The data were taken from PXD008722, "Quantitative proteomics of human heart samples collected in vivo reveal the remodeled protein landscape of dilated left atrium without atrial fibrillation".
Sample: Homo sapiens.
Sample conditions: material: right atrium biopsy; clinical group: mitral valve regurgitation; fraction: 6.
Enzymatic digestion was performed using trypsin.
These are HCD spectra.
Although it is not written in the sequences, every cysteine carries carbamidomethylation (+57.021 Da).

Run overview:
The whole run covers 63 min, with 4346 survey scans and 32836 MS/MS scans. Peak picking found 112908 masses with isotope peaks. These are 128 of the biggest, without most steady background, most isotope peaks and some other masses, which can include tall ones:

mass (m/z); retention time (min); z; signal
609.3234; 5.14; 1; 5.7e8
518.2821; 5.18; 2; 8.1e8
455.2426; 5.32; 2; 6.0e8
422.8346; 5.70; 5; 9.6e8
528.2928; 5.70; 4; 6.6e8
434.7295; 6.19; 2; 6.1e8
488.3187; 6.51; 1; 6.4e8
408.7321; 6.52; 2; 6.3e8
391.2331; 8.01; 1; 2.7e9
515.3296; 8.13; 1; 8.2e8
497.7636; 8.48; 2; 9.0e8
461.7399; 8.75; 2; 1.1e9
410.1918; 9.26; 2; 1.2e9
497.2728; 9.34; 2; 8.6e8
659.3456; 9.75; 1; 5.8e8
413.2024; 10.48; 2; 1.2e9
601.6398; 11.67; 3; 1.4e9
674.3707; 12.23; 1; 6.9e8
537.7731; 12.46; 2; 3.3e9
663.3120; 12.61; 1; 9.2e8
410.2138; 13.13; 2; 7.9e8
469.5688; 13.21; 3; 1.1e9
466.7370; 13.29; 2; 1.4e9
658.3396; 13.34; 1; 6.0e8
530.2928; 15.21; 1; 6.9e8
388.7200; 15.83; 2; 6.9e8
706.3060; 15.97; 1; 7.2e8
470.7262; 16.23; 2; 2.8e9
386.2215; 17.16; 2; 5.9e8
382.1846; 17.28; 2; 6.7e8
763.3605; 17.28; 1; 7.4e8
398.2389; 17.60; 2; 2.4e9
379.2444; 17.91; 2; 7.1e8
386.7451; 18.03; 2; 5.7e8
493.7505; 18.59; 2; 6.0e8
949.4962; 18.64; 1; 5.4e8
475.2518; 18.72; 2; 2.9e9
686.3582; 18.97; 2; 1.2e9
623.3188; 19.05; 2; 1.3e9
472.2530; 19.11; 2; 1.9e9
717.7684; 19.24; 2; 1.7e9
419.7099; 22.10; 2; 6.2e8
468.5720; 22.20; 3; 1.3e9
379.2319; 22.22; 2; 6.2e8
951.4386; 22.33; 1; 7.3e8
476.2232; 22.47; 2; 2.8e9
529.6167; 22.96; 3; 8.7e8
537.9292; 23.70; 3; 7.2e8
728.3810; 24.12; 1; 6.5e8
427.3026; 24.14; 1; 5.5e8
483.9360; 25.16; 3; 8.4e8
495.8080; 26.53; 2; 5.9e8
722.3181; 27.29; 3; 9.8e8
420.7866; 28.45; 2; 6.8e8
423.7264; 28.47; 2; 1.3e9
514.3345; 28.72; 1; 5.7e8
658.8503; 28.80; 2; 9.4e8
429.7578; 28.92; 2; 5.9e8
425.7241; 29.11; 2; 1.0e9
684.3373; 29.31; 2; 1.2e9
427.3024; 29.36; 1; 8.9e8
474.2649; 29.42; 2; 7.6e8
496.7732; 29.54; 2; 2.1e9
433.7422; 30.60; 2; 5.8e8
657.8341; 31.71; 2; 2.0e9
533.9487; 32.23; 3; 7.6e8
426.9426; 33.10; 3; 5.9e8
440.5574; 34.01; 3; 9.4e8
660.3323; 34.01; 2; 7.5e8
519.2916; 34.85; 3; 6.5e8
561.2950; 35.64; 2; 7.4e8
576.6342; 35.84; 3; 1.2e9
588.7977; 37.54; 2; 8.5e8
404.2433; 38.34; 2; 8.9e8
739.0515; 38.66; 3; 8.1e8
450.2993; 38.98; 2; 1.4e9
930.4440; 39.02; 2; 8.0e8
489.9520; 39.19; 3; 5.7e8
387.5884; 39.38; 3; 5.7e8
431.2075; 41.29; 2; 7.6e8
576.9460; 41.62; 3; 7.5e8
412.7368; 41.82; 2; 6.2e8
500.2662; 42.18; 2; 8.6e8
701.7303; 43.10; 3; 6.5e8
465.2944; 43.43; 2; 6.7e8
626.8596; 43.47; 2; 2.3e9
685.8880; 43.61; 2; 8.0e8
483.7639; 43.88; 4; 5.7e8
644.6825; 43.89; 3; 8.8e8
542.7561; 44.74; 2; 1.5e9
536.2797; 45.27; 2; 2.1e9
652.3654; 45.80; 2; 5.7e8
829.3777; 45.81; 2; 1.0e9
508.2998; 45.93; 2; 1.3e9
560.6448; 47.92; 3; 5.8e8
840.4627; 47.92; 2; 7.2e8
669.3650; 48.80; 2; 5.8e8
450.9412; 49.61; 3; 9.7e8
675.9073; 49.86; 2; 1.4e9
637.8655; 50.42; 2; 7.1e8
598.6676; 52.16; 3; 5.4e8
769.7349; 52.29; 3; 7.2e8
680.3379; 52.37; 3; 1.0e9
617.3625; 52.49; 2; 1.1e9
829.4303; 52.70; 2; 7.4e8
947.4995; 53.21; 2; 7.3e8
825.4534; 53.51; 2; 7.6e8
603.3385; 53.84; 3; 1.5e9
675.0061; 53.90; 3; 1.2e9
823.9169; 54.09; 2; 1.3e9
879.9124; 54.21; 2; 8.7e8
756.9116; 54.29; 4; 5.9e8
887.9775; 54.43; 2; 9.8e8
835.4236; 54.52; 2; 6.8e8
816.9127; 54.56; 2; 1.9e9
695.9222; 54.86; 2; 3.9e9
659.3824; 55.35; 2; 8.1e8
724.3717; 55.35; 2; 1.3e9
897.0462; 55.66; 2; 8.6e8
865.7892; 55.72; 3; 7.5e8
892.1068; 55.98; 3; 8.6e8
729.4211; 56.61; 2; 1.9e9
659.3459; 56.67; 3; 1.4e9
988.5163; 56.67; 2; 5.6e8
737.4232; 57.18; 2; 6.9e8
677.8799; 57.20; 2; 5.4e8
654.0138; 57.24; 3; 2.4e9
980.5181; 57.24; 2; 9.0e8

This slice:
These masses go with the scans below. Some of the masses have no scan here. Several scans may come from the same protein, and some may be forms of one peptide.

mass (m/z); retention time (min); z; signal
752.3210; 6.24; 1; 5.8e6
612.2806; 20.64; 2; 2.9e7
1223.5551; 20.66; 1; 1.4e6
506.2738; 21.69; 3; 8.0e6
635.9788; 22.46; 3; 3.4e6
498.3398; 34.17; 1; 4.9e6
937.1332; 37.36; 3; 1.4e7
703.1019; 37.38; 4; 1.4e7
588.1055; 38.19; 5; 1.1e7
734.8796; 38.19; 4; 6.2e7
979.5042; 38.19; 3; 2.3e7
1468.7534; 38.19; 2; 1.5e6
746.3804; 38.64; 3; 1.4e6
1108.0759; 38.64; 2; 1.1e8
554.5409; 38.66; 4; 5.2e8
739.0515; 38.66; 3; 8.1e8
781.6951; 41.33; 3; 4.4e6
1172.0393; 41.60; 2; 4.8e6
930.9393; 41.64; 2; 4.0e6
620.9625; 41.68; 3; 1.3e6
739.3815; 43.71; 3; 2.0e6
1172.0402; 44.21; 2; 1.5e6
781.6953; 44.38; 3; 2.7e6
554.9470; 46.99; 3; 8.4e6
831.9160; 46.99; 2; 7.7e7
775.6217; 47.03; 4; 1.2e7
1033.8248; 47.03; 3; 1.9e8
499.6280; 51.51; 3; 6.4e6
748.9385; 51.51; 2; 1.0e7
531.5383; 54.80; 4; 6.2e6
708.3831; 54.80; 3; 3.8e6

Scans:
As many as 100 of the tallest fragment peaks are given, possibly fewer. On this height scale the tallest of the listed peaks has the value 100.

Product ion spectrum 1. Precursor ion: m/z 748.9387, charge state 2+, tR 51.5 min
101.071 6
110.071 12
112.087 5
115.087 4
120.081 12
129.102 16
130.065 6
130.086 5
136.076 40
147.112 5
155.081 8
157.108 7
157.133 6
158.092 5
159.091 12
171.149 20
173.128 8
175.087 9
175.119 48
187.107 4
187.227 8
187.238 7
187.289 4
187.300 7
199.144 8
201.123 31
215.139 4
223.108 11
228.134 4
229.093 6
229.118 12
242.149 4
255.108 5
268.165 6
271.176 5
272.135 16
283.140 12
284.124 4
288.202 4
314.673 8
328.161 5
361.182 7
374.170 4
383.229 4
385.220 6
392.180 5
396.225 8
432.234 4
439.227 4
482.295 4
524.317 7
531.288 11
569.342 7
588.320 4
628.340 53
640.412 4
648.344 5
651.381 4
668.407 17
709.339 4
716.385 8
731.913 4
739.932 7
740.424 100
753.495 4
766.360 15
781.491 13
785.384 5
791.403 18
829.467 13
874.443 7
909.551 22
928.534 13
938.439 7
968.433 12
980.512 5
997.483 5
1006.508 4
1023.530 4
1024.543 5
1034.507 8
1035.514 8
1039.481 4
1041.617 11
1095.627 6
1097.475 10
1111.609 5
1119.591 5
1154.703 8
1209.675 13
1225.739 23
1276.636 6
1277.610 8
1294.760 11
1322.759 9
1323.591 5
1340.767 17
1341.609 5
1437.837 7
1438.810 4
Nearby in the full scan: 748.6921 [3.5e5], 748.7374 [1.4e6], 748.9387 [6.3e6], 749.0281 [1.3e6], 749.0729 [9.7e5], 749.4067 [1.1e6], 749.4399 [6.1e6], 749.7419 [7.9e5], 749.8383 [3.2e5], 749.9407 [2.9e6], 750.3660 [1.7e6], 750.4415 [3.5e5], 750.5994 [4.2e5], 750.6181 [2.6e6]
Peptide call: RDALLVIQWNIR
Conf.: high
From: Myosin-6 (MYH6, P13533)
Peak identities: y(1) = 175.119, y(2) = 288.202, y(4) = 588.320, y(5) = 716.385, y(6) = 829.467, y(7) = 928.534, y(8) = 1041.617, y(9) = 1154.703, y(10) = 1225.739, y(11) = 1340.767, b(2) = 272.135, b(5) = 569.342, b(6) = 668.407, b(7) = 781.491, b(8) = 909.551, b(9) = 1095.627, b(10) = 1209.675, b(11) = 1322.759, y(1)-H2O = 157.108, y(1)-NH3 = 158.092, y(2)-NH3 = 271.176, y(3)-NH3 = 385.220, b(2)-NH3 = 255.108, b(4)-NH3 = 439.227, b(6)-NH3 = 651.381, a(6) = 640.412, a(7) = 753.495, a(11) = 1294.760, precursor-H2O^2+ = 739.932, precursor-NH3^2+ = 740.424, imm(Q) = 101.071, imm(R-NH3) = 112.087, imm(W) = 159.091

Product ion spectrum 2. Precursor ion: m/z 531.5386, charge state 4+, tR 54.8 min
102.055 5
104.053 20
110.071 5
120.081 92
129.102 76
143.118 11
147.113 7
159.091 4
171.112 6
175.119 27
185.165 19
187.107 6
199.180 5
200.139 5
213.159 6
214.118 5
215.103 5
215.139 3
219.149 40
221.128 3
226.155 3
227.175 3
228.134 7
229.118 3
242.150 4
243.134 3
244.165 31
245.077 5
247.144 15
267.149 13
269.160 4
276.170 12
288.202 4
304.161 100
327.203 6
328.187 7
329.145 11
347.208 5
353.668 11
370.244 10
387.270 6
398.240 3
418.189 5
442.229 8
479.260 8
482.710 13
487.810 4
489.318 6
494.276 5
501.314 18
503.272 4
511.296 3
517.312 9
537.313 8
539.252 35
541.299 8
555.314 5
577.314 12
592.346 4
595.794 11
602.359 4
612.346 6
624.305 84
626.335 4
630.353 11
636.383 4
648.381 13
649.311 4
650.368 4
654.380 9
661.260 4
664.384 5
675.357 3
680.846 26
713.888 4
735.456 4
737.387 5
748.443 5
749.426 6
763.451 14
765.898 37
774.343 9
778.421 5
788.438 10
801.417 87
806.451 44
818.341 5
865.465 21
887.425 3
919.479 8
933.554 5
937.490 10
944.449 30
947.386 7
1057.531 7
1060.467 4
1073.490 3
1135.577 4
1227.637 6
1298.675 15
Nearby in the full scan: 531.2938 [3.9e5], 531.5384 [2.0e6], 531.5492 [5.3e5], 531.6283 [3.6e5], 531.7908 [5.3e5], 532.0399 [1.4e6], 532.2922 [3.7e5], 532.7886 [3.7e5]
Peptide call: VFFKAGLLGLLEEMRDER
Conf.: high
From: Myosin-6 (MYH6, P13533) (or a close relative)
Peak identities: y(1) = 175.119, y(2) = 304.161, y(5)^2+ = 353.668, y(6)^2+ = 418.189, y(7)^2+ = 482.710, y(8)^2+ = 539.252, y(9)^2+ = 595.794, y(10)^2+ = 624.305, y(11)^2+ = 680.846, y(12)^2+ = 737.387, y(13)^2+ = 765.898, y(14)^2+ = 801.417, y(15)^2+ = 865.465, y(15)^3+ = 577.314, y(16)^3+ = 626.335, y(17)^3+ = 675.357, b(2) = 247.144, b(6) = 650.368, b(7) = 763.451, b(9) = 933.554, y(6)-NH3 = 818.341, y(7)-NH3 = 947.386, y(8)-NH3 = 1060.467, a(2) = 219.149, a(7) = 735.456, int GL-CO = 143.118, int GL = 171.112, int LL-CO = 199.180, int KA = 200.139, int LE-CO = 215.139, int LL = 227.175, int AGL = 242.150, int LE = 243.134, int DE = 245.077, int FK = 276.170, int FKA = 347.208, int KAGL = 370.244, int FFKA = 494.276, imm(E) = 102.055, imm(M) = 104.053, imm(F) = 120.081

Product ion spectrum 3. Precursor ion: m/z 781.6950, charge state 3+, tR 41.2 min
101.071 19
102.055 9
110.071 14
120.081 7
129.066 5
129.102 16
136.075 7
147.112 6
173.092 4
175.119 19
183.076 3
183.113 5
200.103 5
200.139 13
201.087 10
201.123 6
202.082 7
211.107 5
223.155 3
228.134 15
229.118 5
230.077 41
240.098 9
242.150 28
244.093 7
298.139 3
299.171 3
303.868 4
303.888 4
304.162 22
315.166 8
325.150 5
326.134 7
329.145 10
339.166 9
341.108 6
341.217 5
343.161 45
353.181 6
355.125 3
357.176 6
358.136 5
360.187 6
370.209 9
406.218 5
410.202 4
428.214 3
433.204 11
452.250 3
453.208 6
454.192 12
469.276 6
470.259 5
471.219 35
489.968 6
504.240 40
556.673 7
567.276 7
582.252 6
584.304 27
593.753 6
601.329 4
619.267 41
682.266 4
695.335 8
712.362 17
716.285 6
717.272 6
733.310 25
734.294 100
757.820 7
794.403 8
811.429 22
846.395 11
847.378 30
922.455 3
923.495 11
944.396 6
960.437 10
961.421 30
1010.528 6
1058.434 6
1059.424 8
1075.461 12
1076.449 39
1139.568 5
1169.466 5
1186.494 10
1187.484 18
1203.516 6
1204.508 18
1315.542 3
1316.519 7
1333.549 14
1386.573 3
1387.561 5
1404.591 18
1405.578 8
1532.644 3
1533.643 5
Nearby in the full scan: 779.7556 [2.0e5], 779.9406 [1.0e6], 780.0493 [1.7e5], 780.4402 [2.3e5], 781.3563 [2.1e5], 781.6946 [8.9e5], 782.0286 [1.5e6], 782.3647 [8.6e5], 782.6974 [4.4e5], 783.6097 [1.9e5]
Peptide call: NDLQLQVQAEQDNLN[+0.9840]DAEER
Conf.: fairly high
From: Myosin-6 (MYH6, P13533)
Peak identities: y(1) = 175.119, y(2) = 304.162, y(3) = 433.204, y(4) = 504.240, y(5) = 619.267, y(6) = 734.294, y(7) = 847.378, y(8) = 961.421, y(9) = 1076.449, y(10) = 1204.508, y(11) = 1333.549, y(12) = 1404.591, y(13) = 1532.644, b(2) = 230.077, b(3) = 343.161, b(4) = 471.219, b(5) = 584.304, b(6) = 712.362, b(7) = 811.429, b(9) = 1010.528, b(10) = 1139.568, y(6)-H2O = 716.285, y(6)-NH3 = 717.272, y(8)-NH3 = 944.396, y(9)-H2O = 1058.434, y(9)-NH3 = 1059.424, y(10)-H2O = 1186.494, y(10)-NH3 = 1187.484, y(10)-H2O^2+ = 593.753, y(11)-H2O = 1315.542, y(11)-NH3 = 1316.519, y(12)-H2O = 1386.573, y(12)-NH3 = 1387.561, y(13)-H2O^2+ = 757.820, b(3)-H2O = 325.150, b(3)-NH3 = 326.134, b(4)-H2O = 453.208, b(4)-NH3 = 454.192, b(5)-NH3 = 567.276, b(6)-NH3 = 695.335, b(7)-NH3 = 794.403, b(8)-NH3 = 922.455, a(2) = 202.082, a(3) = 315.166, int AE-CO = 173.092, int AE-H2O = 183.076, int QA = 200.103, int QV-CO = 200.139, int AE = 201.087, int DL-CO = 201.123, int QV = 228.134, int DL = 229.118, int LQ = 242.150, int QD = 244.093, int VQA = 299.171, int QAE = 329.145, int LQV = 341.217, int DLQ = 357.176, int QDN = 358.136, int QLQ = 370.209, int VQAE = 428.214, int QLQV = 469.276, int DLQL = 470.259, imm(Q) = 101.071, imm(E) = 102.055, y(13) iso1 = 1533.643

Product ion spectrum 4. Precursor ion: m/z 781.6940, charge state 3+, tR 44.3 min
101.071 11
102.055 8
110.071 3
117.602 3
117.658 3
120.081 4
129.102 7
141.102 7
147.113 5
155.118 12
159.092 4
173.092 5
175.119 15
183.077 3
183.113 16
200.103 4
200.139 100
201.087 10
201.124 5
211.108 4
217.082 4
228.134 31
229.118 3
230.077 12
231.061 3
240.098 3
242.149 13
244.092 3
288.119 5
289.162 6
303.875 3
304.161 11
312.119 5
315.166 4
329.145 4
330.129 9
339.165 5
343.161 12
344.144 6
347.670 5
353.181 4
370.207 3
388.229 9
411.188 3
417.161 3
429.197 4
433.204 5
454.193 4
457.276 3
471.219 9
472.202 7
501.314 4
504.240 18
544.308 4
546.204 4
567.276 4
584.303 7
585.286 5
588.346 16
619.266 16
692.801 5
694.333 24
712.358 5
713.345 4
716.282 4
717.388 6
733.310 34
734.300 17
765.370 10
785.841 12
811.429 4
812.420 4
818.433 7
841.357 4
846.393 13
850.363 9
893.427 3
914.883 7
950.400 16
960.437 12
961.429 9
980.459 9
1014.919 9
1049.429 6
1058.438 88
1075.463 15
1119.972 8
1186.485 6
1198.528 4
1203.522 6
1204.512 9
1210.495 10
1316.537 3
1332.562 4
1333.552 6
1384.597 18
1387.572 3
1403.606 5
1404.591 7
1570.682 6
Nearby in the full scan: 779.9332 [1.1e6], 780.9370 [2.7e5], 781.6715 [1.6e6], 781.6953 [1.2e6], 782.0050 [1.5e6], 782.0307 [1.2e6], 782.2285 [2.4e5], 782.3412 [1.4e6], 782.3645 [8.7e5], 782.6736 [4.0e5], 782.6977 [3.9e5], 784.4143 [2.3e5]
Peptide call: NDLQLQVQ[+0.9840]AEQDNLNDAEER
Conf.: very low
Other contenders: NDLQLQVQAEQ[+0.9840]DNLNDAEER, very low; NDLQLQ[+0.9840]VQAEQDNLNDAEER, very low
Localization is not certain.
From: Myosin-6 (MYH6, P13533)
Peak identities (top candidate): y(1) = 175.119, y(2) = 304.161, y(3) = 433.204, y(4) = 504.240, y(5) = 619.266, y(6) = 733.310, y(7) = 846.393, y(8) = 960.437, y(9) = 1075.463, y(10) = 1203.522, y(11) = 1332.562, y(12) = 1403.606, b(2) = 230.077, b(3) = 343.161, b(4) = 471.219, b(5) = 584.303, b(6) = 712.358, b(7) = 811.429, y(6)-NH3 = 716.282, y(9)-NH3 = 1058.438, y(10)-NH3 = 1186.485, b(4)-NH3 = 454.193, b(5)-NH3 = 567.276, a(3) = 315.166, int Q[+0.9840]AE-H2O = 312.119, int AEQ = 329.145, int Q[+0.9840]AE = 330.129, int QLQ = 370.207, int VQ[+0.9840]AE = 429.197, imm(Q) = 101.071, imm(E) = 102.055

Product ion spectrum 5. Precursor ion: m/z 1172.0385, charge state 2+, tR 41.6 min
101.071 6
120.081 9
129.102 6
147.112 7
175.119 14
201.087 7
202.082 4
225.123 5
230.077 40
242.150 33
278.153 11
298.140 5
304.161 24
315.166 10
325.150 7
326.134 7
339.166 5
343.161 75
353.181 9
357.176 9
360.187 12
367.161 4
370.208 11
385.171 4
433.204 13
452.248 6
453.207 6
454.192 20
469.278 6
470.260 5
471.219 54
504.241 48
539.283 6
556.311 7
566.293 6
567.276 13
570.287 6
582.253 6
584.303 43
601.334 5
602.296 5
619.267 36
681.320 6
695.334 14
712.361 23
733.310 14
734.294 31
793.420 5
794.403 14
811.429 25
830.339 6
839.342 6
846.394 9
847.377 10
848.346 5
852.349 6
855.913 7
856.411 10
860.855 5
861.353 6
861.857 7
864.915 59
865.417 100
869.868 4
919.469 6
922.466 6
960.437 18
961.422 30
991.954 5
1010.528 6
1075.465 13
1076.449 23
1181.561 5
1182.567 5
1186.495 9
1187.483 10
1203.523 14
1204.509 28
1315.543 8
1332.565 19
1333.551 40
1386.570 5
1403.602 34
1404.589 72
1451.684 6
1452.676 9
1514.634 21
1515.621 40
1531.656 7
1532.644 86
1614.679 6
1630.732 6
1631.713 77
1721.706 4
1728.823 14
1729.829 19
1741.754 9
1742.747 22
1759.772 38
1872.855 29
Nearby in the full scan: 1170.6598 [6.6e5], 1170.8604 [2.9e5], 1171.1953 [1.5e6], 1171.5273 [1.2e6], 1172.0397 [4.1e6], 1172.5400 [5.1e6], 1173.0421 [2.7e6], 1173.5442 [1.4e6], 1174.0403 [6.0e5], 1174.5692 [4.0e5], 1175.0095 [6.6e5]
Same neutral mass as scan 3, in a different charge state and at about the same time. The peaks in common include scan 3's y(6), y(7), y(8), y(9), y(10), y(11), y(12) and y(13).
Peptide call: NDLQLQVQAEQDNLN[+0.9840]DAEER
Conf.: medium
Other contenders: NDLQLQVQAEQDN[+0.9840]LNDAEER, very low
Localization is not certain.
From: Myosin-6 (MYH6, P13533)
Peak identities (top candidate): y(1) = 175.119, y(2) = 304.161, y(3) = 433.204, y(4) = 504.241, y(5) = 619.267, y(6) = 734.294, y(7) = 847.377, y(8) = 961.422, y(9) = 1076.449, y(10) = 1204.509, y(11) = 1333.551, y(12) = 1404.589, y(13) = 1532.644, y(14) = 1631.713, y(15) = 1759.772, y(16) = 1872.855, b(2) = 230.077, b(3) = 343.161, b(4) = 471.219, b(5) = 584.303, b(6) = 712.361, b(7) = 811.429, b(9) = 1010.528, y(10)-H2O = 1186.495, y(10)-NH3 = 1187.483, y(11)-H2O = 1315.543, y(12)-H2O = 1386.570, y(13)-H2O = 1514.634, y(13)-NH3 = 1515.621, y(14)-NH3 = 1614.679, y(15)-H2O = 1741.754, y(15)-NH3 = 1742.747, y(17)-H2O^2+ = 991.954, b(3)-H2O = 325.150, b(3)-NH3 = 326.134, b(4)-H2O = 453.207, b(4)-NH3 = 454.192, b(5)-H2O = 566.293, b(5)-NH3 = 567.276, b(6)-NH3 = 695.334, b(7)-H2O = 793.420, b(7)-NH3 = 794.403, b(8)-NH3 = 922.466, a(2) = 202.082, a(3) = 315.166, a(5) = 556.311, int AE = 201.087, int LQ = 242.150, int DLQ = 357.176, int QLQ = 370.208, int QLQV = 469.278, int DLQL = 470.260, imm(Q) = 101.071

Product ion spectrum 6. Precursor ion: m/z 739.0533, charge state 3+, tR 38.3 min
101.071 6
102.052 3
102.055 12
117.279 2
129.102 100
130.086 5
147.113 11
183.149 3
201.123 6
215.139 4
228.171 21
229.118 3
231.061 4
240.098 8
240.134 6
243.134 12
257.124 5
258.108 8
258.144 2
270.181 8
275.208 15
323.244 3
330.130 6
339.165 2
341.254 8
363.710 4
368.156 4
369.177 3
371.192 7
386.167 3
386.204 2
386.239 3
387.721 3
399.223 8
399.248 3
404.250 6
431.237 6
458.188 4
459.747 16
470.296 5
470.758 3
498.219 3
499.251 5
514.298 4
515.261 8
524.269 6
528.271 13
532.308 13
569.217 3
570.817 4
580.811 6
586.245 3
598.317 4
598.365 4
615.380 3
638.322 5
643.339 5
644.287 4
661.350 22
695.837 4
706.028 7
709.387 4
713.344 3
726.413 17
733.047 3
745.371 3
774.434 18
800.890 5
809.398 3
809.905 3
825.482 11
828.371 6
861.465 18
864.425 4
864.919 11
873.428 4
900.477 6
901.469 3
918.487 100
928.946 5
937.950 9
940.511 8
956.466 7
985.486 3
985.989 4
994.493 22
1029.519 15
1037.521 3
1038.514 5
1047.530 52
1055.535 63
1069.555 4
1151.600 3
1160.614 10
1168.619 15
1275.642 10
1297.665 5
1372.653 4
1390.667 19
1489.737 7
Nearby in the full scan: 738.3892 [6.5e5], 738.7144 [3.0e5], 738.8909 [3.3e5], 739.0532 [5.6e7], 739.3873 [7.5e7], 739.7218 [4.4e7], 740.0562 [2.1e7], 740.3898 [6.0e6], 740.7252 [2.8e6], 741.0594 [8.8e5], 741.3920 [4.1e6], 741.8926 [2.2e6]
Peptide call: VKLEQQVDDLEGSLEQEKK
Conf.: high
From: Myosin-6 (MYH6, P13533) (or a close relative)
Peak identities: y(1) = 147.113, y(2) = 275.208, y(3) = 404.250, y(4) = 532.308, y(5) = 661.350, y(6) = 774.434, y(6)^2+ = 387.721, y(7) = 861.465, y(7)^2+ = 431.237, y(8) = 918.487, y(8)^2+ = 459.747, y(9) = 1047.530, y(9)^2+ = 524.269, y(10) = 1160.614, y(10)^2+ = 580.811, y(11) = 1275.642, y(11)^2+ = 638.322, y(12) = 1390.667, y(12)^2+ = 695.837, y(13) = 1489.737, y(13)^2+ = 745.371, y(14)^2+ = 809.398, y(15)^2+ = 873.428, y(16)^2+ = 937.950, y(17)^2+ = 994.493, y(18)^3+ = 706.028, b(2) = 228.171, b(3) = 341.254, b(4) = 470.296, b(6) = 726.413, b(6)^2+ = 363.710, b(7) = 825.482, b(8) = 940.511, b(8)^2+ = 470.758, b(9) = 1055.535, b(9)^2+ = 528.271, b(10) = 1168.619, b(11) = 1297.665, y(1)-H2O = 129.102, y(1)-NH3 = 130.086, y(3)-H2O = 386.239, y(4)-H2O = 514.298, y(4)-NH3^2+ = 258.144, y(5)-H2O = 643.339, y(8)-H2O = 900.477, y(8)-NH3 = 901.469, y(9)-H2O = 1029.519, y(9)-H2O^2+ = 515.261, y(12)-H2O = 1372.653, y(14)-NH3^2+ = 800.890, y(15)-H2O^2+ = 864.425, y(15)-NH3^2+ = 864.919, y(16)-H2O^2+ = 928.946, y(17)-H2O^2+ = 985.486, y(17)-NH3^2+ = 985.989, b(3)-H2O = 323.244, b(6)-NH3 = 709.387, b(9)-H2O = 1037.521, b(9)-NH3 = 1038.514, b(10)-NH3 = 1151.600, precursor-H2O^3+ = 733.047, int SL = 201.123, int LE-CO = 215.139, int DL = 229.118, int DD = 231.061, int EQ-H2O = 240.098, int LE = 243.134, int QQ = 257.124, int EQ = 258.108, int VDD = 330.130, int EQQ-H2O = 368.156, int LEQ = 371.192, int EQQ = 386.167, int QEK = 386.204, int QVDD = 458.188, int LEQQ = 499.251, imm(Q) = 101.071, imm(E) = 102.055, y(14)^2+ iso1 = 809.905

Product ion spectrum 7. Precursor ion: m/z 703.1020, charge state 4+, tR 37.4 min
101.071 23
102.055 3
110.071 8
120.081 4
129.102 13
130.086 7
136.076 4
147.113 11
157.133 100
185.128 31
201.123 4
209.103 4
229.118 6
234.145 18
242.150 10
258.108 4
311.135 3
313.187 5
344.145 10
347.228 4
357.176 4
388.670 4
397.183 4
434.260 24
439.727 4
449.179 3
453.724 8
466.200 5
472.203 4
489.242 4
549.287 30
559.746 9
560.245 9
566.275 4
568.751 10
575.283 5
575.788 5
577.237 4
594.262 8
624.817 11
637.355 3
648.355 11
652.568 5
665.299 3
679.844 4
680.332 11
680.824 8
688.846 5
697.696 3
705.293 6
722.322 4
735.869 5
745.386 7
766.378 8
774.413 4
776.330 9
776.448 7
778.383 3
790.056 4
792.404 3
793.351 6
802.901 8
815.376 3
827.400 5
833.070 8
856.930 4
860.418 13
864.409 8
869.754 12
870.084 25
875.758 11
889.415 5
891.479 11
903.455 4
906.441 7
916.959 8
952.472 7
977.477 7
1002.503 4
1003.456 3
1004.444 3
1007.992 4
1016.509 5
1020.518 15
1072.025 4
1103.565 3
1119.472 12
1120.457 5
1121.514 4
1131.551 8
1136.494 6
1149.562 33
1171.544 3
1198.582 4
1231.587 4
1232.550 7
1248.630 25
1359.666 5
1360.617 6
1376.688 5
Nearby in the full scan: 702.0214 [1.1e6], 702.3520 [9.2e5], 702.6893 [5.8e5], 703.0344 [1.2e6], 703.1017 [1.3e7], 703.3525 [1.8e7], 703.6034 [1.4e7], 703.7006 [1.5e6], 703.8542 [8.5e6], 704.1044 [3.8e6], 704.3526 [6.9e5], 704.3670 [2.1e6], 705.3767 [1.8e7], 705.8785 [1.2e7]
Peptide call: ALQEAHQQALDDLQVEEDKVN[+0.9840]SLSK
Conf.: high
From: Myosin-6 (MYH6, P13533)
Peak identities: y(1) = 147.113, y(2) = 234.145, y(3) = 347.228, y(4) = 434.260, y(5) = 549.287, y(6) = 648.355, y(7) = 776.448, y(8) = 891.479, y(9) = 1020.518, y(10) = 1149.562, y(10)^2+ = 575.283, y(11) = 1248.630, y(11)^2+ = 624.817, y(12) = 1376.688, y(12)^2+ = 688.846, y(13)^2+ = 745.386, y(14)^2+ = 802.901, y(15)^2+ = 860.418, y(16)^2+ = 916.959, y(17)^2+ = 952.472, y(18)^2+ = 1016.509, y(20)^3+ = 766.378, y(21)^3+ = 790.056, y(22)^3+ = 833.070, y(23)^3+ = 875.758, b(2) = 185.128, b(3) = 313.187, b(7) = 778.383, b(8) = 906.441, b(8)^2+ = 453.724, b(9) = 977.477, b(9)^2+ = 489.242, y(1)-H2O = 129.102, y(1)-NH3 = 130.086, y(9)-H2O = 1002.503, y(10)-H2O = 1131.551, y(10)-H2O^2+ = 566.275, y(12)-NH3 = 1359.666, y(12)-H2O^2+ = 679.844, y(12)-NH3^2+ = 680.332, y(18)-NH3^2+ = 1007.992, y(19)-NH3^2+ = 1072.025, b(8)-NH3 = 889.415, a(2) = 157.133, int SL = 201.123, int AH = 209.103, int LD = 229.118, int LQ = 242.150, int QE = 258.108, int LDD = 344.145, int DLQ = 357.176, int QEAH = 466.200, int DDLQ = 472.203, imm(Q) = 101.071, imm(E) = 102.055, imm(H) = 110.071, y(10)^2+ iso1 = 575.788

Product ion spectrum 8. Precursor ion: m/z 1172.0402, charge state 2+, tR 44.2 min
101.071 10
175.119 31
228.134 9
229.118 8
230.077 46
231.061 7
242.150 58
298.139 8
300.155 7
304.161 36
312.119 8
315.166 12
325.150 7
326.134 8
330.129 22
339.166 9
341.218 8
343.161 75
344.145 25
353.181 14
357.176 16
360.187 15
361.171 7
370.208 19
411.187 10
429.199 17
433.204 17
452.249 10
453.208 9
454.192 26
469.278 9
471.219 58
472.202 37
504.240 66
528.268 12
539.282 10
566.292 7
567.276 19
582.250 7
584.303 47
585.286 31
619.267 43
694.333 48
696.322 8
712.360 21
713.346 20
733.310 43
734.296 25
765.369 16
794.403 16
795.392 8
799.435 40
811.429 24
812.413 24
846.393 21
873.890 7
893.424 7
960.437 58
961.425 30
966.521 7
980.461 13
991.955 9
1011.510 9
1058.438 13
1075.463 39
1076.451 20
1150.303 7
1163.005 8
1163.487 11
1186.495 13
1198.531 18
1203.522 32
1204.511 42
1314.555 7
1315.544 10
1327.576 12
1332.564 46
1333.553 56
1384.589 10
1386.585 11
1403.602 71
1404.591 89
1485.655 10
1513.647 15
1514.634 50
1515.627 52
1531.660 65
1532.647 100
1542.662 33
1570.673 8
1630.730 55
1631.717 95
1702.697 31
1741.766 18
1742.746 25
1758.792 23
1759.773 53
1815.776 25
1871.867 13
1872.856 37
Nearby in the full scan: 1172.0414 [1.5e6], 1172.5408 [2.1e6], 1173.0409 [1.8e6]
The same neutral mass as scan 3, in a different charge state, but 3 min later. A modification may sit on another residue here, which would move the fragments between the two sites. The peaks in common include that scan's b(3), b(4), b(5), y(1), y(2), y(3), y(4) and y(5).
Peptide call: NDLQLQ[+0.9840]VQAEQDNLNDAEER
Conf.: high
From: Myosin-6 (MYH6, P13533)
Peak identities: y(1) = 175.119, y(2) = 304.161, y(3) = 433.204, y(4) = 504.240, y(5) = 619.267, y(6) = 733.310, y(7) = 846.393, y(8) = 960.437, y(9) = 1075.463, y(10) = 1203.522, y(11) = 1332.564, y(12) = 1403.602, y(13) = 1531.660, y(14) = 1630.730, y(15) = 1759.773, y(16) = 1872.856, b(2) = 230.077, b(3) = 343.161, b(4) = 471.219, b(5) = 584.303, b(6) = 713.346, b(7) = 812.413, b(9) = 1011.510, y(9)-NH3 = 1058.438, y(10)-NH3 = 1186.495, y(11)-H2O = 1314.555, y(11)-NH3 = 1315.544, y(12)-NH3 = 1386.585, y(13)-H2O = 1513.647, y(13)-NH3 = 1514.634, y(15)-H2O = 1741.766, y(15)-NH3 = 1742.746, y(17)-H2O^2+ = 991.955, b(3)-H2O = 325.150, b(3)-NH3 = 326.134, b(4)-H2O = 453.208, b(4)-NH3 = 454.192, b(5)-H2O = 566.292, b(5)-NH3 = 567.276, b(6)-NH3 = 696.322, b(7)-H2O = 794.403, b(7)-NH3 = 795.392, a(3) = 315.166, int VQ = 228.134, int DL = 229.118, int LQ = 242.150, int AEE-H2O = 312.119, int AEE = 330.129, int DLQ = 357.176, imm(Q) = 101.071, y(13)-NH3 iso1 = 1515.627

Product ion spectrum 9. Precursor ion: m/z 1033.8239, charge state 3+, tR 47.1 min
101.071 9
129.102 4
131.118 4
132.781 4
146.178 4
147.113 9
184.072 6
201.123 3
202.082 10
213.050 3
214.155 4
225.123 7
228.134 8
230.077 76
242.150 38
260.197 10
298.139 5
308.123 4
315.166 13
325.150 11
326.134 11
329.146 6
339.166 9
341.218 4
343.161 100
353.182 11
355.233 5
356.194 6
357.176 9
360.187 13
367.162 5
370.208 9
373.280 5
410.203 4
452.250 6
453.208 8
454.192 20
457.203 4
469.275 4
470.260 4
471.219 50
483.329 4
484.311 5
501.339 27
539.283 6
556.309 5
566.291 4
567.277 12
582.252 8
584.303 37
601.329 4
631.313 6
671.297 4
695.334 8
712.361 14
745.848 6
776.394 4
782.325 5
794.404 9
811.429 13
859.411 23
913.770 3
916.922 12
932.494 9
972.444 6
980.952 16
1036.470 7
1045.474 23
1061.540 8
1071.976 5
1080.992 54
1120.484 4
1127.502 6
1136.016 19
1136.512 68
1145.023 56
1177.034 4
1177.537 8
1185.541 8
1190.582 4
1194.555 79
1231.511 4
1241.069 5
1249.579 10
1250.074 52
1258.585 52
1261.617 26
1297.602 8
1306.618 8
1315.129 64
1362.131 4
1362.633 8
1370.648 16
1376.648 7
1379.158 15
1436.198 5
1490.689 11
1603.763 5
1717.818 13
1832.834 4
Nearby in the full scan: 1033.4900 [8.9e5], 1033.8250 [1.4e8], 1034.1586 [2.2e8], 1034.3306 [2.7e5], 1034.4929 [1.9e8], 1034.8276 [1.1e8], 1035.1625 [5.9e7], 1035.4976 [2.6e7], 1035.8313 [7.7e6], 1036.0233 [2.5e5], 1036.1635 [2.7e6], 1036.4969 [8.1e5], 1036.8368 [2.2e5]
Against scan 8, this peptide measures about 756.38 Da heavier. Recurring here: scan 8's b(2), b(3), b(4) and b(5).
Peptide call: NDLQLQVQAEQDNLNDAEERCDQLIK
Conf.: high
From: Myosin-6 (MYH6, P13533)
Peak identities: y(1) = 147.113, y(2) = 260.197, y(3) = 373.280, y(4) = 501.339, y(6) = 776.394, y(7) = 932.494, y(8) = 1061.540, y(9) = 1190.582, y(10) = 1261.617, y(10)^2+ = 631.313, y(11) = 1376.648, y(12) = 1490.689, y(12)^2+ = 745.848, y(13) = 1603.763, y(14) = 1717.818, y(14)^2+ = 859.411, y(15) = 1832.834, y(15)^2+ = 916.922, y(16)^2+ = 980.952, y(17)^2+ = 1045.474, y(18)^2+ = 1080.992, y(19)^2+ = 1145.023, y(20)^2+ = 1194.555, y(21)^2+ = 1258.585, y(22)^2+ = 1315.129, y(23)^2+ = 1379.158, b(2) = 230.077, b(3) = 343.161, b(4) = 471.219, b(5) = 584.303, b(6) = 712.361, b(7) = 811.429, y(1)-H2O = 129.102, y(4)-H2O = 483.329, y(4)-NH3 = 484.311, y(16)-NH3^2+ = 972.444, y(17)-H2O^2+ = 1036.470, y(19)-H2O^2+ = 1136.016, y(19)-NH3^2+ = 1136.512, y(20)-H2O^2+ = 1185.541, y(21)-H2O^2+ = 1249.579, y(21)-NH3^2+ = 1250.074, y(22)-NH3^2+ = 1306.618, y(23)-NH3^2+ = 1370.648, b(2)-NH3 = 213.050, b(3)-H2O = 325.150, b(3)-NH3 = 326.134, b(4)-H2O = 453.208, b(4)-NH3 = 454.192, b(5)-H2O = 566.291, b(5)-NH3 = 567.277, b(6)-NH3 = 695.334, b(7)-NH3 = 794.404, a(2) = 202.082, a(3) = 315.166, a(5) = 556.309, int LQ-CO = 214.155, int QV = 228.134, int LQ = 242.150, int QAE = 329.146, int LQV = 341.218, int LQL = 355.233, int QVQ = 356.194, int DLQ = 357.176, int QLQ = 370.208, int QAEQ = 457.203, int QLQV = 469.275, int DLQL = 470.260, imm(Q) = 101.071

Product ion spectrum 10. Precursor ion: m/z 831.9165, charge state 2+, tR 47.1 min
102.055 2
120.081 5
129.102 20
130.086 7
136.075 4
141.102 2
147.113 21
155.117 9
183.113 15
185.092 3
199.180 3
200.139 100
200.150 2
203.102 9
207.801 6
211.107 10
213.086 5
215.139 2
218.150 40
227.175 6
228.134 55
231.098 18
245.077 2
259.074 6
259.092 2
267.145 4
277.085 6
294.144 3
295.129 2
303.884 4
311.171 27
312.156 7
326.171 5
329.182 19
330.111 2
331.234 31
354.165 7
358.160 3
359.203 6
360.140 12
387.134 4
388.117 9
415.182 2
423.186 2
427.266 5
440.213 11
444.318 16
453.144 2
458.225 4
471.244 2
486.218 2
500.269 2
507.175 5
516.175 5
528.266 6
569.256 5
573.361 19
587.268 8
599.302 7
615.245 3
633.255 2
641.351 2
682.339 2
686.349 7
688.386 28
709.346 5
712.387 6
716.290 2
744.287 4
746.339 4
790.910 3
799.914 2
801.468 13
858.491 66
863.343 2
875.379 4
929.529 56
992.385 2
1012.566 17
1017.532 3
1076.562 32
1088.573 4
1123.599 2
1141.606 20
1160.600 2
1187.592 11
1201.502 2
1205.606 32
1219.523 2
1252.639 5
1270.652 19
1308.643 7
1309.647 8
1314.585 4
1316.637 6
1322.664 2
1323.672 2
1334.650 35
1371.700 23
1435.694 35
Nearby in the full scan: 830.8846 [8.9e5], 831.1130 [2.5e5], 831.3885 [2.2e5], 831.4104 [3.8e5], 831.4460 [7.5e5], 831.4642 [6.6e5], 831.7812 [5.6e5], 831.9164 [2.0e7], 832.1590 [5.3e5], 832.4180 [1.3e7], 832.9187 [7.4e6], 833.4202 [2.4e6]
Peptide call: NLTEEM[+15.9949]AGLDEIIAK
Conf.: high
From: Myosin-6 (MYH6, P13533) (or a close relative)
Peak identities: y(1) = 147.113, y(2) = 218.150, y(3) = 331.234, y(4) = 444.318, y(5) = 573.361, y(6) = 688.386, y(7) = 801.468, y(8) = 858.491, y(9) = 929.529, y(10) = 1076.562, y(11) = 1205.606, y(12) = 1334.650, y(13) = 1435.694, b(2) = 228.134, b(3) = 329.182, b(4) = 458.225, b(5) = 587.268, b(11) = 1219.523, y(1)-H2O = 129.102, y(1)-NH3 = 130.086, y(10)-CH4SO = 1012.566, y(11)-CH4SO = 1141.606, y(11)-H2O = 1187.592, y(12)-CH4SO = 1270.652, y(12)-H2O = 1316.637, y(13)-CH4SO = 1371.700, y(13)-H2O^2+ = 709.346, b(2)-NH3 = 211.107, b(3)-H2O = 311.171, b(3)-NH3 = 312.156, b(4)-H2O = 440.213, b(5)-H2O = 569.256, b(6)-H2O = 716.290, b(11)-H2O = 1201.502, b(12)-H2O = 1314.585, a(2) = 200.139, precursor-CH4SO^2+ = 799.914, int II-CO = 199.180, int TE-CO = 203.102, int TE-H2O = 213.086, int LT = 215.139, int II = 227.175, int TE = 231.098, int DE = 245.077, int EM[+15.9949]-H2O = 259.074, int EE = 259.092, int EM[+15.9949] = 277.085, int LDE = 358.160, int TEE = 360.140, int GLDE = 415.182, int LDEI = 471.244, int TEEM[+15.9949] = 507.175, imm(E) = 102.055

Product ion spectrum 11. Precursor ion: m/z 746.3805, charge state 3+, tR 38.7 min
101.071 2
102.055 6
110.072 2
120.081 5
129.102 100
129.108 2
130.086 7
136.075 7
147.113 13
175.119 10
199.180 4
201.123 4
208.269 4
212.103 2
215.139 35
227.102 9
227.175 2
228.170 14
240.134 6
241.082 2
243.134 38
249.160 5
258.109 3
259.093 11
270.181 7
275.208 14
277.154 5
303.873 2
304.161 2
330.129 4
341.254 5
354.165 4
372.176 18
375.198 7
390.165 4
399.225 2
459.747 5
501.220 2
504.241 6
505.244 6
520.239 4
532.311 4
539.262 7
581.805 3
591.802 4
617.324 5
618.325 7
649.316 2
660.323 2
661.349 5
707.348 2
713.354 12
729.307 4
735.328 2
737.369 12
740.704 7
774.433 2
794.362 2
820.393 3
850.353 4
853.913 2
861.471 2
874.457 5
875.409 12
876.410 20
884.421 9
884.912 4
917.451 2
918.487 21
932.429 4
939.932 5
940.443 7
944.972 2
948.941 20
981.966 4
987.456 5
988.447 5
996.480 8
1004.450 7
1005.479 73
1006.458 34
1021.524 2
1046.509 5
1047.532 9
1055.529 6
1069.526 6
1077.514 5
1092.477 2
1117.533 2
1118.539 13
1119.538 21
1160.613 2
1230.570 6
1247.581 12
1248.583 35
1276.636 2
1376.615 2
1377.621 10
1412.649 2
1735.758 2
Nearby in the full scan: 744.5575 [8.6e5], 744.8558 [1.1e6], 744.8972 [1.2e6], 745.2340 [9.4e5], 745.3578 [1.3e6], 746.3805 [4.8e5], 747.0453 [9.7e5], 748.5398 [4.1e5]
Peptide call: no peptide assigned

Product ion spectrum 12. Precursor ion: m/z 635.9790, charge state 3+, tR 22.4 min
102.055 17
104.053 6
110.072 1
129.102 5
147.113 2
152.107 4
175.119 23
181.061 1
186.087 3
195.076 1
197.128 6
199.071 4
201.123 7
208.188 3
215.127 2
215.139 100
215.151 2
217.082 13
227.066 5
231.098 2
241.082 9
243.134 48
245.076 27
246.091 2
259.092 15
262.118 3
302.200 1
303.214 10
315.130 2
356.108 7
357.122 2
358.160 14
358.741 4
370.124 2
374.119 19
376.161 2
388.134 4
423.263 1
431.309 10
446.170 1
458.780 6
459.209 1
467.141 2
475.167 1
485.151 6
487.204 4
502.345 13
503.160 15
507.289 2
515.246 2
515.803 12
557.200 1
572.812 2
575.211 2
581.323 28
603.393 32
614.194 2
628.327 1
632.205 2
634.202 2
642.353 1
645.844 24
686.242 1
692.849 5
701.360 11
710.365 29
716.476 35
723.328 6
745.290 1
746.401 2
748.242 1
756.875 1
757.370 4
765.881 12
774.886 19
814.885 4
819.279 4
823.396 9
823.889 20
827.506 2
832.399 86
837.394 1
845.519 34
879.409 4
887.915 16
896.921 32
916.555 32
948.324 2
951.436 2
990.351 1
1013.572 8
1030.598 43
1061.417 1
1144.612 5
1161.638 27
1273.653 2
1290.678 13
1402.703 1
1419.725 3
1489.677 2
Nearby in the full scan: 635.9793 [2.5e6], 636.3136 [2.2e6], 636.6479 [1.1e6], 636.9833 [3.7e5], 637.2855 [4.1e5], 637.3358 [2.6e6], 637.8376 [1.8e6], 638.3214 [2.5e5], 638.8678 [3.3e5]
Peptide call: LEDEEEMNAELTAKKR
Conf.: high
From: Myosin-6 (MYH6, P13533) (or a close relative)
Peak identities: y(1) = 175.119, y(2) = 303.214, y(3) = 431.309, y(4) = 502.345, y(5) = 603.393, y(5)^2+ = 302.200, y(6) = 716.476, y(6)^2+ = 358.741, y(7) = 845.519, y(7)^2+ = 423.263, y(8) = 916.555, y(8)^2+ = 458.780, y(9) = 1030.598, y(9)^2+ = 515.803, y(10) = 1161.638, y(10)^2+ = 581.323, y(11) = 1290.678, y(11)^2+ = 645.844, y(12) = 1419.725, y(12)^2+ = 710.365, y(13)^2+ = 774.886, y(14)^2+ = 832.399, y(15)^2+ = 896.921, b(2) = 243.134, b(3) = 358.160, b(4) = 487.204, b(6) = 745.290, y(7)-H2O = 827.506, y(9)-NH3 = 1013.572, y(9)-NH3^2+ = 507.289, y(10)-NH3 = 1144.612, y(10)-NH3^2+ = 572.812, y(11)-NH3 = 1273.653, y(12)-NH3 = 1402.703, y(12)-H2O^2+ = 701.360, y(13)-H2O^2+ = 765.881, y(14)-H2O^2+ = 823.396, y(14)-NH3^2+ = 823.889, y(15)-H2O^2+ = 887.915, a(2) = 215.139, a(4) = 459.209, int NA = 186.087, int ED-CO = 217.082, int ED-H2O = 227.066, int EE-CO = 231.098, int EE-H2O = 241.082, int ED = 245.076, int MN = 246.091, int EE = 259.092, int NAE = 315.130, int EDE-H2O = 356.108, int EEE-H2O = 370.124, int EDE = 374.119, int EEE = 388.134, int EMNA = 446.170, int EDEE = 503.160, imm(E) = 102.055, imm(M) = 104.053

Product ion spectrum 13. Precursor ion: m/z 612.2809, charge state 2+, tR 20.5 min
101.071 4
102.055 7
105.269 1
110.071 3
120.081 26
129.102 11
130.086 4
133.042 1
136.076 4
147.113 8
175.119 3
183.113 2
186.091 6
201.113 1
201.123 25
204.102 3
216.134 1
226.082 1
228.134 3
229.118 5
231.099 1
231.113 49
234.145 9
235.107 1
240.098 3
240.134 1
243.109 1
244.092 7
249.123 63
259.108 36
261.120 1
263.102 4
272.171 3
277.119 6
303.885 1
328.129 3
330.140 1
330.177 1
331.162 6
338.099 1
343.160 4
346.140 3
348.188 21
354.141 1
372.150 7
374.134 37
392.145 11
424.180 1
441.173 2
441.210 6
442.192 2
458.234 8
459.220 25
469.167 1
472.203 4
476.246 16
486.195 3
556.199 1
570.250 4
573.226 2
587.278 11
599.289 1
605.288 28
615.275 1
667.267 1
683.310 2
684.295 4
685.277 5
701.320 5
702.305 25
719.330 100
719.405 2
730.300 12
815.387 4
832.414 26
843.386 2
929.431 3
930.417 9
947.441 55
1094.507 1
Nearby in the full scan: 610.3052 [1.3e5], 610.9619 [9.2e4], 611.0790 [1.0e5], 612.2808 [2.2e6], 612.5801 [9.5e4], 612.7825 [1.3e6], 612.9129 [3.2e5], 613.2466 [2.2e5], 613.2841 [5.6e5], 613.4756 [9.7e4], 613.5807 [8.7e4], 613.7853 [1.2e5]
Peptide call: EFDINQ[+0.9840]QNSK
Conf.: high
From: Myosin-6 (MYH6, P13533)
Peak identities: y(1) = 147.113, y(2) = 234.145, y(3) = 348.188, y(4) = 476.246, y(5) = 605.288, y(6) = 719.330, y(7) = 832.414, y(8) = 947.441, y(9) = 1094.507, b(2) = 277.119, b(3) = 392.145, y(1)-H2O = 129.102, y(1)-NH3 = 130.086, y(2)-H2O = 216.134, y(3)-H2O = 330.177, y(3)-NH3 = 331.162, y(4)-H2O = 458.234, y(4)-NH3 = 459.220, y(5)-H2O = 587.278, y(6)-H2O = 701.320, y(6)-NH3 = 702.305, y(7)-NH3 = 815.387, y(8)-H2O = 929.431, y(8)-NH3 = 930.417, b(2)-H2O = 259.108, b(3)-H2O = 374.134, b(6)-H2O = 730.300, a(1) = 102.055, a(2) = 249.123, int DI-CO = 201.123, int IN = 228.134, int DI = 229.118, int FD-CO = 235.107, int QN = 243.109, int NQ[+0.9840] = 244.092, int FD = 263.102, int QNS = 330.140, int DIN = 343.160, int NQ[+0.9840]Q = 372.150, int DINQ[+0.9840] = 472.203, int NQ[+0.9840]QN = 486.195, imm(Q) = 101.071, imm(F) = 120.081

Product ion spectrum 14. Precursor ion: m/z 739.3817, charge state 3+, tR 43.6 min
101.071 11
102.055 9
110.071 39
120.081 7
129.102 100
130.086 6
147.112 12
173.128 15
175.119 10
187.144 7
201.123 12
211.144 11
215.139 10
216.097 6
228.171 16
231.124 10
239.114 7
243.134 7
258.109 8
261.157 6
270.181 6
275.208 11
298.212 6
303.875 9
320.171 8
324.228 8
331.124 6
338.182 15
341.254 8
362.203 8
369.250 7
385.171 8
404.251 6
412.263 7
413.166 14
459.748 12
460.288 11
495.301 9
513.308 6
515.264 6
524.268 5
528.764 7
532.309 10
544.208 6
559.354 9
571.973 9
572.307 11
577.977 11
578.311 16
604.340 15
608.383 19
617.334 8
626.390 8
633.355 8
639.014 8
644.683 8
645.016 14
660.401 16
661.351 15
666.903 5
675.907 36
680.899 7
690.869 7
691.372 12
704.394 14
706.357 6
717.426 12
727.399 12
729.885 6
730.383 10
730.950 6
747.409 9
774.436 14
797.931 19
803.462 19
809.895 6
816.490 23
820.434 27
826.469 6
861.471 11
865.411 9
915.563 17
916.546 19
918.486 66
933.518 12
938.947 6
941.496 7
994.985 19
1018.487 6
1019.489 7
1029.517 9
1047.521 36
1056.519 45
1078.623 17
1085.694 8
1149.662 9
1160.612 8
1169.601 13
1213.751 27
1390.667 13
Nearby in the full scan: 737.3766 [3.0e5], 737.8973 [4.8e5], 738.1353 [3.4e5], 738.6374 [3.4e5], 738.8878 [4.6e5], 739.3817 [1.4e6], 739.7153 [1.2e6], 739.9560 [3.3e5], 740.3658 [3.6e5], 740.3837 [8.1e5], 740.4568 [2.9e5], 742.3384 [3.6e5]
Against scan 6, the neutral mass is about 0.99 Da heavier. The peaks in common include scan 6's y(6), y(7), y(8), y(8)^2+, y(9), y(9)^2+, y(10) and y(12). Shifted by that mass, divided by the ion's charge: that scan's b(6) to 727.399, b(7) to 826.469, b(8) to 941.496, b(9) to 1056.519, b(9)^2+ to 528.764.
Peptide call: VKLEQQ[+0.9840]VDDLEGSLEQEKK
Conf.: medium
Other contenders: VKLEQ[+0.9840]QVDDLEGSLEQEKK, very low
Localization is not certain.
From: Myosin-6 (MYH6, P13533) (or a close relative)
Peak identities (top candidate): y(1) = 147.112, y(2) = 275.208, y(3) = 404.251, y(4) = 532.309, y(5) = 661.351, y(6) = 774.436, y(7) = 861.471, y(8) = 918.486, y(8)^2+ = 459.748, y(9) = 1047.521, y(9)^2+ = 524.268, y(10) = 1160.612, y(12) = 1390.667, y(14)^2+ = 809.895, y(17)^2+ = 994.985, y(18)^3+ = 706.357, b(2) = 228.171, b(3) = 341.254, b(6) = 727.399, b(7) = 826.469, b(8) = 941.496, b(9) = 1056.519, b(9)^2+ = 528.764, b(10) = 1169.601, y(1)-H2O = 129.102, y(1)-NH3 = 130.086, y(9)-H2O = 1029.517, y(9)-H2O^2+ = 515.264, y(15)-NH3^2+ = 865.411, b(2)-NH3 = 211.144, b(3)-NH3 = 324.228, imm(Q) = 101.071, imm(E) = 102.055

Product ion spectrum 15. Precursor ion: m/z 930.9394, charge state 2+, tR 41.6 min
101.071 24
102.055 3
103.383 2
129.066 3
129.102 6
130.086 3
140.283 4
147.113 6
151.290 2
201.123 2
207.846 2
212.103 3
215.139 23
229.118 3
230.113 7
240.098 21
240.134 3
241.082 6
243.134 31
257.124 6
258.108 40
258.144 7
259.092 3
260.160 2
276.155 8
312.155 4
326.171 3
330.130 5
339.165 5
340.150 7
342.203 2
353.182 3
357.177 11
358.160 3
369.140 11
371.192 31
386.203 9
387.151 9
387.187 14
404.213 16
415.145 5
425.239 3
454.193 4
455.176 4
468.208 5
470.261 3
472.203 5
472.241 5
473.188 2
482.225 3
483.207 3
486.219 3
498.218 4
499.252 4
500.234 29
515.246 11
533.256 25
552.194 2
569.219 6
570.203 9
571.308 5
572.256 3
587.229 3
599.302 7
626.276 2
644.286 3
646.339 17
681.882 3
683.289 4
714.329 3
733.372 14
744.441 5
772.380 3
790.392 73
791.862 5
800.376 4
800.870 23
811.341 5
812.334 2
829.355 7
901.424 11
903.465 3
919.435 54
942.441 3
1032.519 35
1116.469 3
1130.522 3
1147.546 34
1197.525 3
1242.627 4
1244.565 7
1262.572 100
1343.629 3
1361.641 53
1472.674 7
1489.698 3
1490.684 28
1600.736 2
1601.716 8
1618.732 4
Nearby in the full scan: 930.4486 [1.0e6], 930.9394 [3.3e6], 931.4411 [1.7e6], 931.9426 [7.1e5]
Peptide call: LEQQ[+0.9840]VDDLEGSLEQEK
Conf.: high
From: Myosin-6 (MYH6, P13533) (or a close relative)
Peak identities: y(1) = 147.113, y(2) = 276.155, y(3) = 404.213, y(4) = 533.256, y(5) = 646.339, y(6) = 733.372, y(7) = 790.392, y(8) = 919.435, y(9) = 1032.519, y(10) = 1147.546, y(11) = 1262.572, y(12) = 1361.641, y(13) = 1490.684, y(14) = 1618.732, b(2) = 243.134, b(3) = 371.192, b(4) = 500.234, b(5) = 599.302, b(6) = 714.329, b(7) = 829.355, b(8) = 942.441, y(1)-H2O = 129.102, y(1)-NH3 = 130.086, y(2)-H2O = 258.144, y(3)-H2O = 386.203, y(3)-NH3 = 387.187, y(4)-H2O = 515.246, y(7)-H2O = 772.380, y(8)-H2O = 901.424, y(10)-NH3 = 1130.522, y(11)-H2O = 1244.565, y(12)-H2O = 1343.629, y(13)-H2O = 1472.674, y(14)-H2O = 1600.736, y(14)-NH3 = 1601.716, y(14)-H2O^2+ = 800.870, b(3)-H2O = 353.182, b(4)-H2O = 482.225, b(4)-NH3 = 483.207, b(7)-H2O = 811.341, b(7)-NH3 = 812.334, b(11)-H2O = 1197.525, a(2) = 215.139, a(4) = 472.241, a(5) = 571.308, int SL = 201.123, int Q[+0.9840]V = 229.118, int EQ-CO = 230.113, int EQ-H2O = 240.098, int EQ = 258.108, int VDD = 330.130, int DLE-H2O = 340.150, int QQ[+0.9840]V = 357.177, int DLE = 358.160, int EQQ[+0.9840]-H2O = 369.140, int EQQ[+0.9840] = 387.151, int QQ[+0.9840]VD = 472.203, int DDLE = 473.188, int EQQ[+0.9840]V = 486.219, imm(Q) = 101.071, imm(E) = 102.055

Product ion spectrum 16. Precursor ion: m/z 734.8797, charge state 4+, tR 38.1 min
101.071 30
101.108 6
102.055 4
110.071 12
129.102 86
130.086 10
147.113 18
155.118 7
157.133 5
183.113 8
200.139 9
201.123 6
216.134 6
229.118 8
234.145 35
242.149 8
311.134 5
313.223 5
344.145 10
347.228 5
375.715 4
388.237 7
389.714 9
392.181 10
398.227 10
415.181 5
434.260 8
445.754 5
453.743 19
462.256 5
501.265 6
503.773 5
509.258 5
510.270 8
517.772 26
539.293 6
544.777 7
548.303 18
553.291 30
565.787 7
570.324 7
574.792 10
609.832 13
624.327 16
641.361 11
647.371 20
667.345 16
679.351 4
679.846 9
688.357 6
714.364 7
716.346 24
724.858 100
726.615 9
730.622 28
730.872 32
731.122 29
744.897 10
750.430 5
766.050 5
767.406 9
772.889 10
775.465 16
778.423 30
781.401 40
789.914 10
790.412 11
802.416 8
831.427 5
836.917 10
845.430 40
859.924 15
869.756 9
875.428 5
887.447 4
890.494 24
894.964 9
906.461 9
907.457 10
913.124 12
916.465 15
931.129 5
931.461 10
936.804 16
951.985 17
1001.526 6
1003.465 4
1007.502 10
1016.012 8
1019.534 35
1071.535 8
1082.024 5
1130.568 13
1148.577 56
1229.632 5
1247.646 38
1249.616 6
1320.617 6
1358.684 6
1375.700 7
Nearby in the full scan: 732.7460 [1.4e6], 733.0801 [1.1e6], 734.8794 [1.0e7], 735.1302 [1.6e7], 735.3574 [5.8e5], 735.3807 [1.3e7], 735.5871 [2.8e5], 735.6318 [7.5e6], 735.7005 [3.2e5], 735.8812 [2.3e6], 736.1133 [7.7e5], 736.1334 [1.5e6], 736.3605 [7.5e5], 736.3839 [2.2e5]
Compared with scan 7, this peptide measures about 127.11 Da heavier. Shared peaks include scan 7's y(1), y(2), y(3) and y(4). Moved by the same mass, divided by the ion's charge: that scan's y(6) to 775.465 (y(7) here), y(11)^2+ to 688.357 (y(12)^2+ here), y(17)^2+ to 1016.012 (y(18)^2+ here), y(22)^3+ to 875.428 (y(23)^3+ here).
Peptide call: KALQEAHQQALDDLQVEEDKVNSLSK
Conf.: high
From: Myosin-6 (MYH6, P13533)
Peak identities: y(1) = 147.113, y(2) = 234.145, y(3) = 347.228, y(4) = 434.260, y(5) = 548.303, y(6) = 647.371, y(7) = 775.465, y(7)^2+ = 388.237, y(8) = 890.494, y(8)^2+ = 445.754, y(9) = 1019.534, y(9)^2+ = 510.270, y(10) = 1148.577, y(10)^2+ = 574.792, y(11) = 1247.646, y(11)^2+ = 624.327, y(12) = 1375.700, y(12)^2+ = 688.357, y(13)^2+ = 744.897, y(14)^2+ = 802.416, y(15)^2+ = 859.924, y(16)^2+ = 916.465, y(17)^2+ = 951.985, y(18)^2+ = 1016.012, y(20)^3+ = 766.050, y(23)^3+ = 875.428, y(24)^3+ = 913.124, y(25)^3+ = 936.804, b(2) = 200.139, b(3) = 313.223, b(5) = 570.324, b(6) = 641.361, b(7) = 778.423, b(7)^2+ = 389.714, b(8)^2+ = 453.743, b(9)^2+ = 517.772, b(10)^2+ = 553.291, b(11)^2+ = 609.832, b(12)^2+ = 667.345, b(13)^2+ = 724.858, b(14)^2+ = 781.401, b(15)^2+ = 845.430, b(16)^2+ = 894.964, y(1)-H2O = 129.102, y(1)-NH3 = 130.086, y(2)-H2O = 216.134, y(9)-H2O = 1001.526, y(9)-H2O^2+ = 501.265, y(10)-H2O = 1130.568, y(10)-H2O^2+ = 565.787, y(11)-H2O = 1229.632, y(12)-NH3 = 1358.684, y(12)-H2O^2+ = 679.351, y(12)-NH3^2+ = 679.846, y(16)-H2O^2+ = 907.457, y(18)-NH3^2+ = 1007.502, y(19)-NH3^2+ = 1071.535, b(2)-NH3 = 183.113, b(9)-NH3^2+ = 509.258, b(10)-NH3^2+ = 544.777, b(13)-NH3^2+ = 716.346, b(14)-NH3^2+ = 772.889, b(15)-NH3^2+ = 836.917, a(1) = 101.108, a(7) = 750.430, precursor-NH3^4+ = 730.622, int SL = 201.123, int LD = 229.118, int LQ = 242.149, int LDD = 344.145, int ALDD = 415.181, imm(Q) = 101.071, imm(E) = 102.055, imm(H) = 110.071, precursor-NH3^4+ iso1 = 730.872, precursor-NH3^4+ iso2 = 731.122

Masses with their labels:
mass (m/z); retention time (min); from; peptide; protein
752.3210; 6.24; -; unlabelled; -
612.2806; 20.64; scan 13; EFDINQ[+0.9840]QNSK; MYH6
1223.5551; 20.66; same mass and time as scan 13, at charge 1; EFDINQ[+0.9840]QNSK; MYH6
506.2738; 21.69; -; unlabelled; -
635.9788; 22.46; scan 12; LEDEEEMNAELTAKKR; MYH6 (or a close relative)
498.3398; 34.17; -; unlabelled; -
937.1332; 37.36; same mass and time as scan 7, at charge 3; ALQEAHQQALDDLQVEEDKVN[+0.9840]SLSK; MYH6
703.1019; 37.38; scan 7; ALQEAHQQALDDLQVEEDKVN[+0.9840]SLSK; MYH6
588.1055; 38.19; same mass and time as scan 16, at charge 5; KALQEAHQQALDDLQVEEDKVNSLSK; MYH6
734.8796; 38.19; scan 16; KALQEAHQQALDDLQVEEDKVNSLSK; MYH6
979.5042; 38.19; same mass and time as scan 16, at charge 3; KALQEAHQQALDDLQVEEDKVNSLSK; MYH6
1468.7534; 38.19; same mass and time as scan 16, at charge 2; KALQEAHQQALDDLQVEEDKVNSLSK; MYH6
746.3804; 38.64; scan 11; unlabelled; -
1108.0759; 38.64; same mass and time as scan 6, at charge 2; VKLEQQVDDLEGSLEQEKK; MYH6 (or a close relative)
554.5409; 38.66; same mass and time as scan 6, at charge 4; VKLEQQVDDLEGSLEQEKK; MYH6 (or a close relative)
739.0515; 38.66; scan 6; VKLEQQVDDLEGSLEQEKK; MYH6 (or a close relative)
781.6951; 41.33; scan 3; NDLQLQVQAEQDNLN[+0.9840]DAEER; MYH6
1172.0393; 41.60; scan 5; NDLQLQVQAEQDNLN[+0.9840]DAEER (site uncertain); MYH6
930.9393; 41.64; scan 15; LEQQ[+0.9840]VDDLEGSLEQEK; MYH6 (or a close relative)
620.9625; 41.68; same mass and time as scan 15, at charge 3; LEQQ[+0.9840]VDDLEGSLEQEK; MYH6 (or a close relative)
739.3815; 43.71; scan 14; VKLEQQ[+0.9840]VDDLEGSLEQEKK (site uncertain); MYH6 (or a close relative)
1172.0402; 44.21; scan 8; NDLQLQ[+0.9840]VQAEQDNLNDAEER; MYH6
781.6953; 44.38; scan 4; NDLQLQVQ[+0.9840]AEQDNLNDAEER (site uncertain); MYH6
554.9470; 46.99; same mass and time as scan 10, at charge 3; NLTEEM[+15.9949]AGLDEIIAK; MYH6 (or a close relative)
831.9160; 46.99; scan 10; NLTEEM[+15.9949]AGLDEIIAK; MYH6 (or a close relative)
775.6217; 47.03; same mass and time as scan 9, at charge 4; NDLQLQVQAEQDNLNDAEERCDQLIK; MYH6
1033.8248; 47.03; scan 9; NDLQLQVQAEQDNLNDAEERCDQLIK; MYH6
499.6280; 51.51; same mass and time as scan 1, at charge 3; RDALLVIQWNIR; MYH6
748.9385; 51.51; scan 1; RDALLVIQWNIR; MYH6
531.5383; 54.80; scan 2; VFFKAGLLGLLEEMRDER; MYH6 (or a close relative)
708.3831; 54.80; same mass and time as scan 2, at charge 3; VFFKAGLLGLLEEMRDER; MYH6 (or a close relative)

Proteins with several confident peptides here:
- Scans 1, 2, 3, 4, 5, 6, 7, 8, 9, 10, 12, 13, 14, 15 and 16: 11 peptides of Myosin-6 (MYH6, P13533). These scans cover residues 765-782, 810-821, 887-912, 928-943, 979-993, 999-1024, 1027-1045 and 1086-1095 of its 1939 residues. 5 of the peptides could also come from a close relative.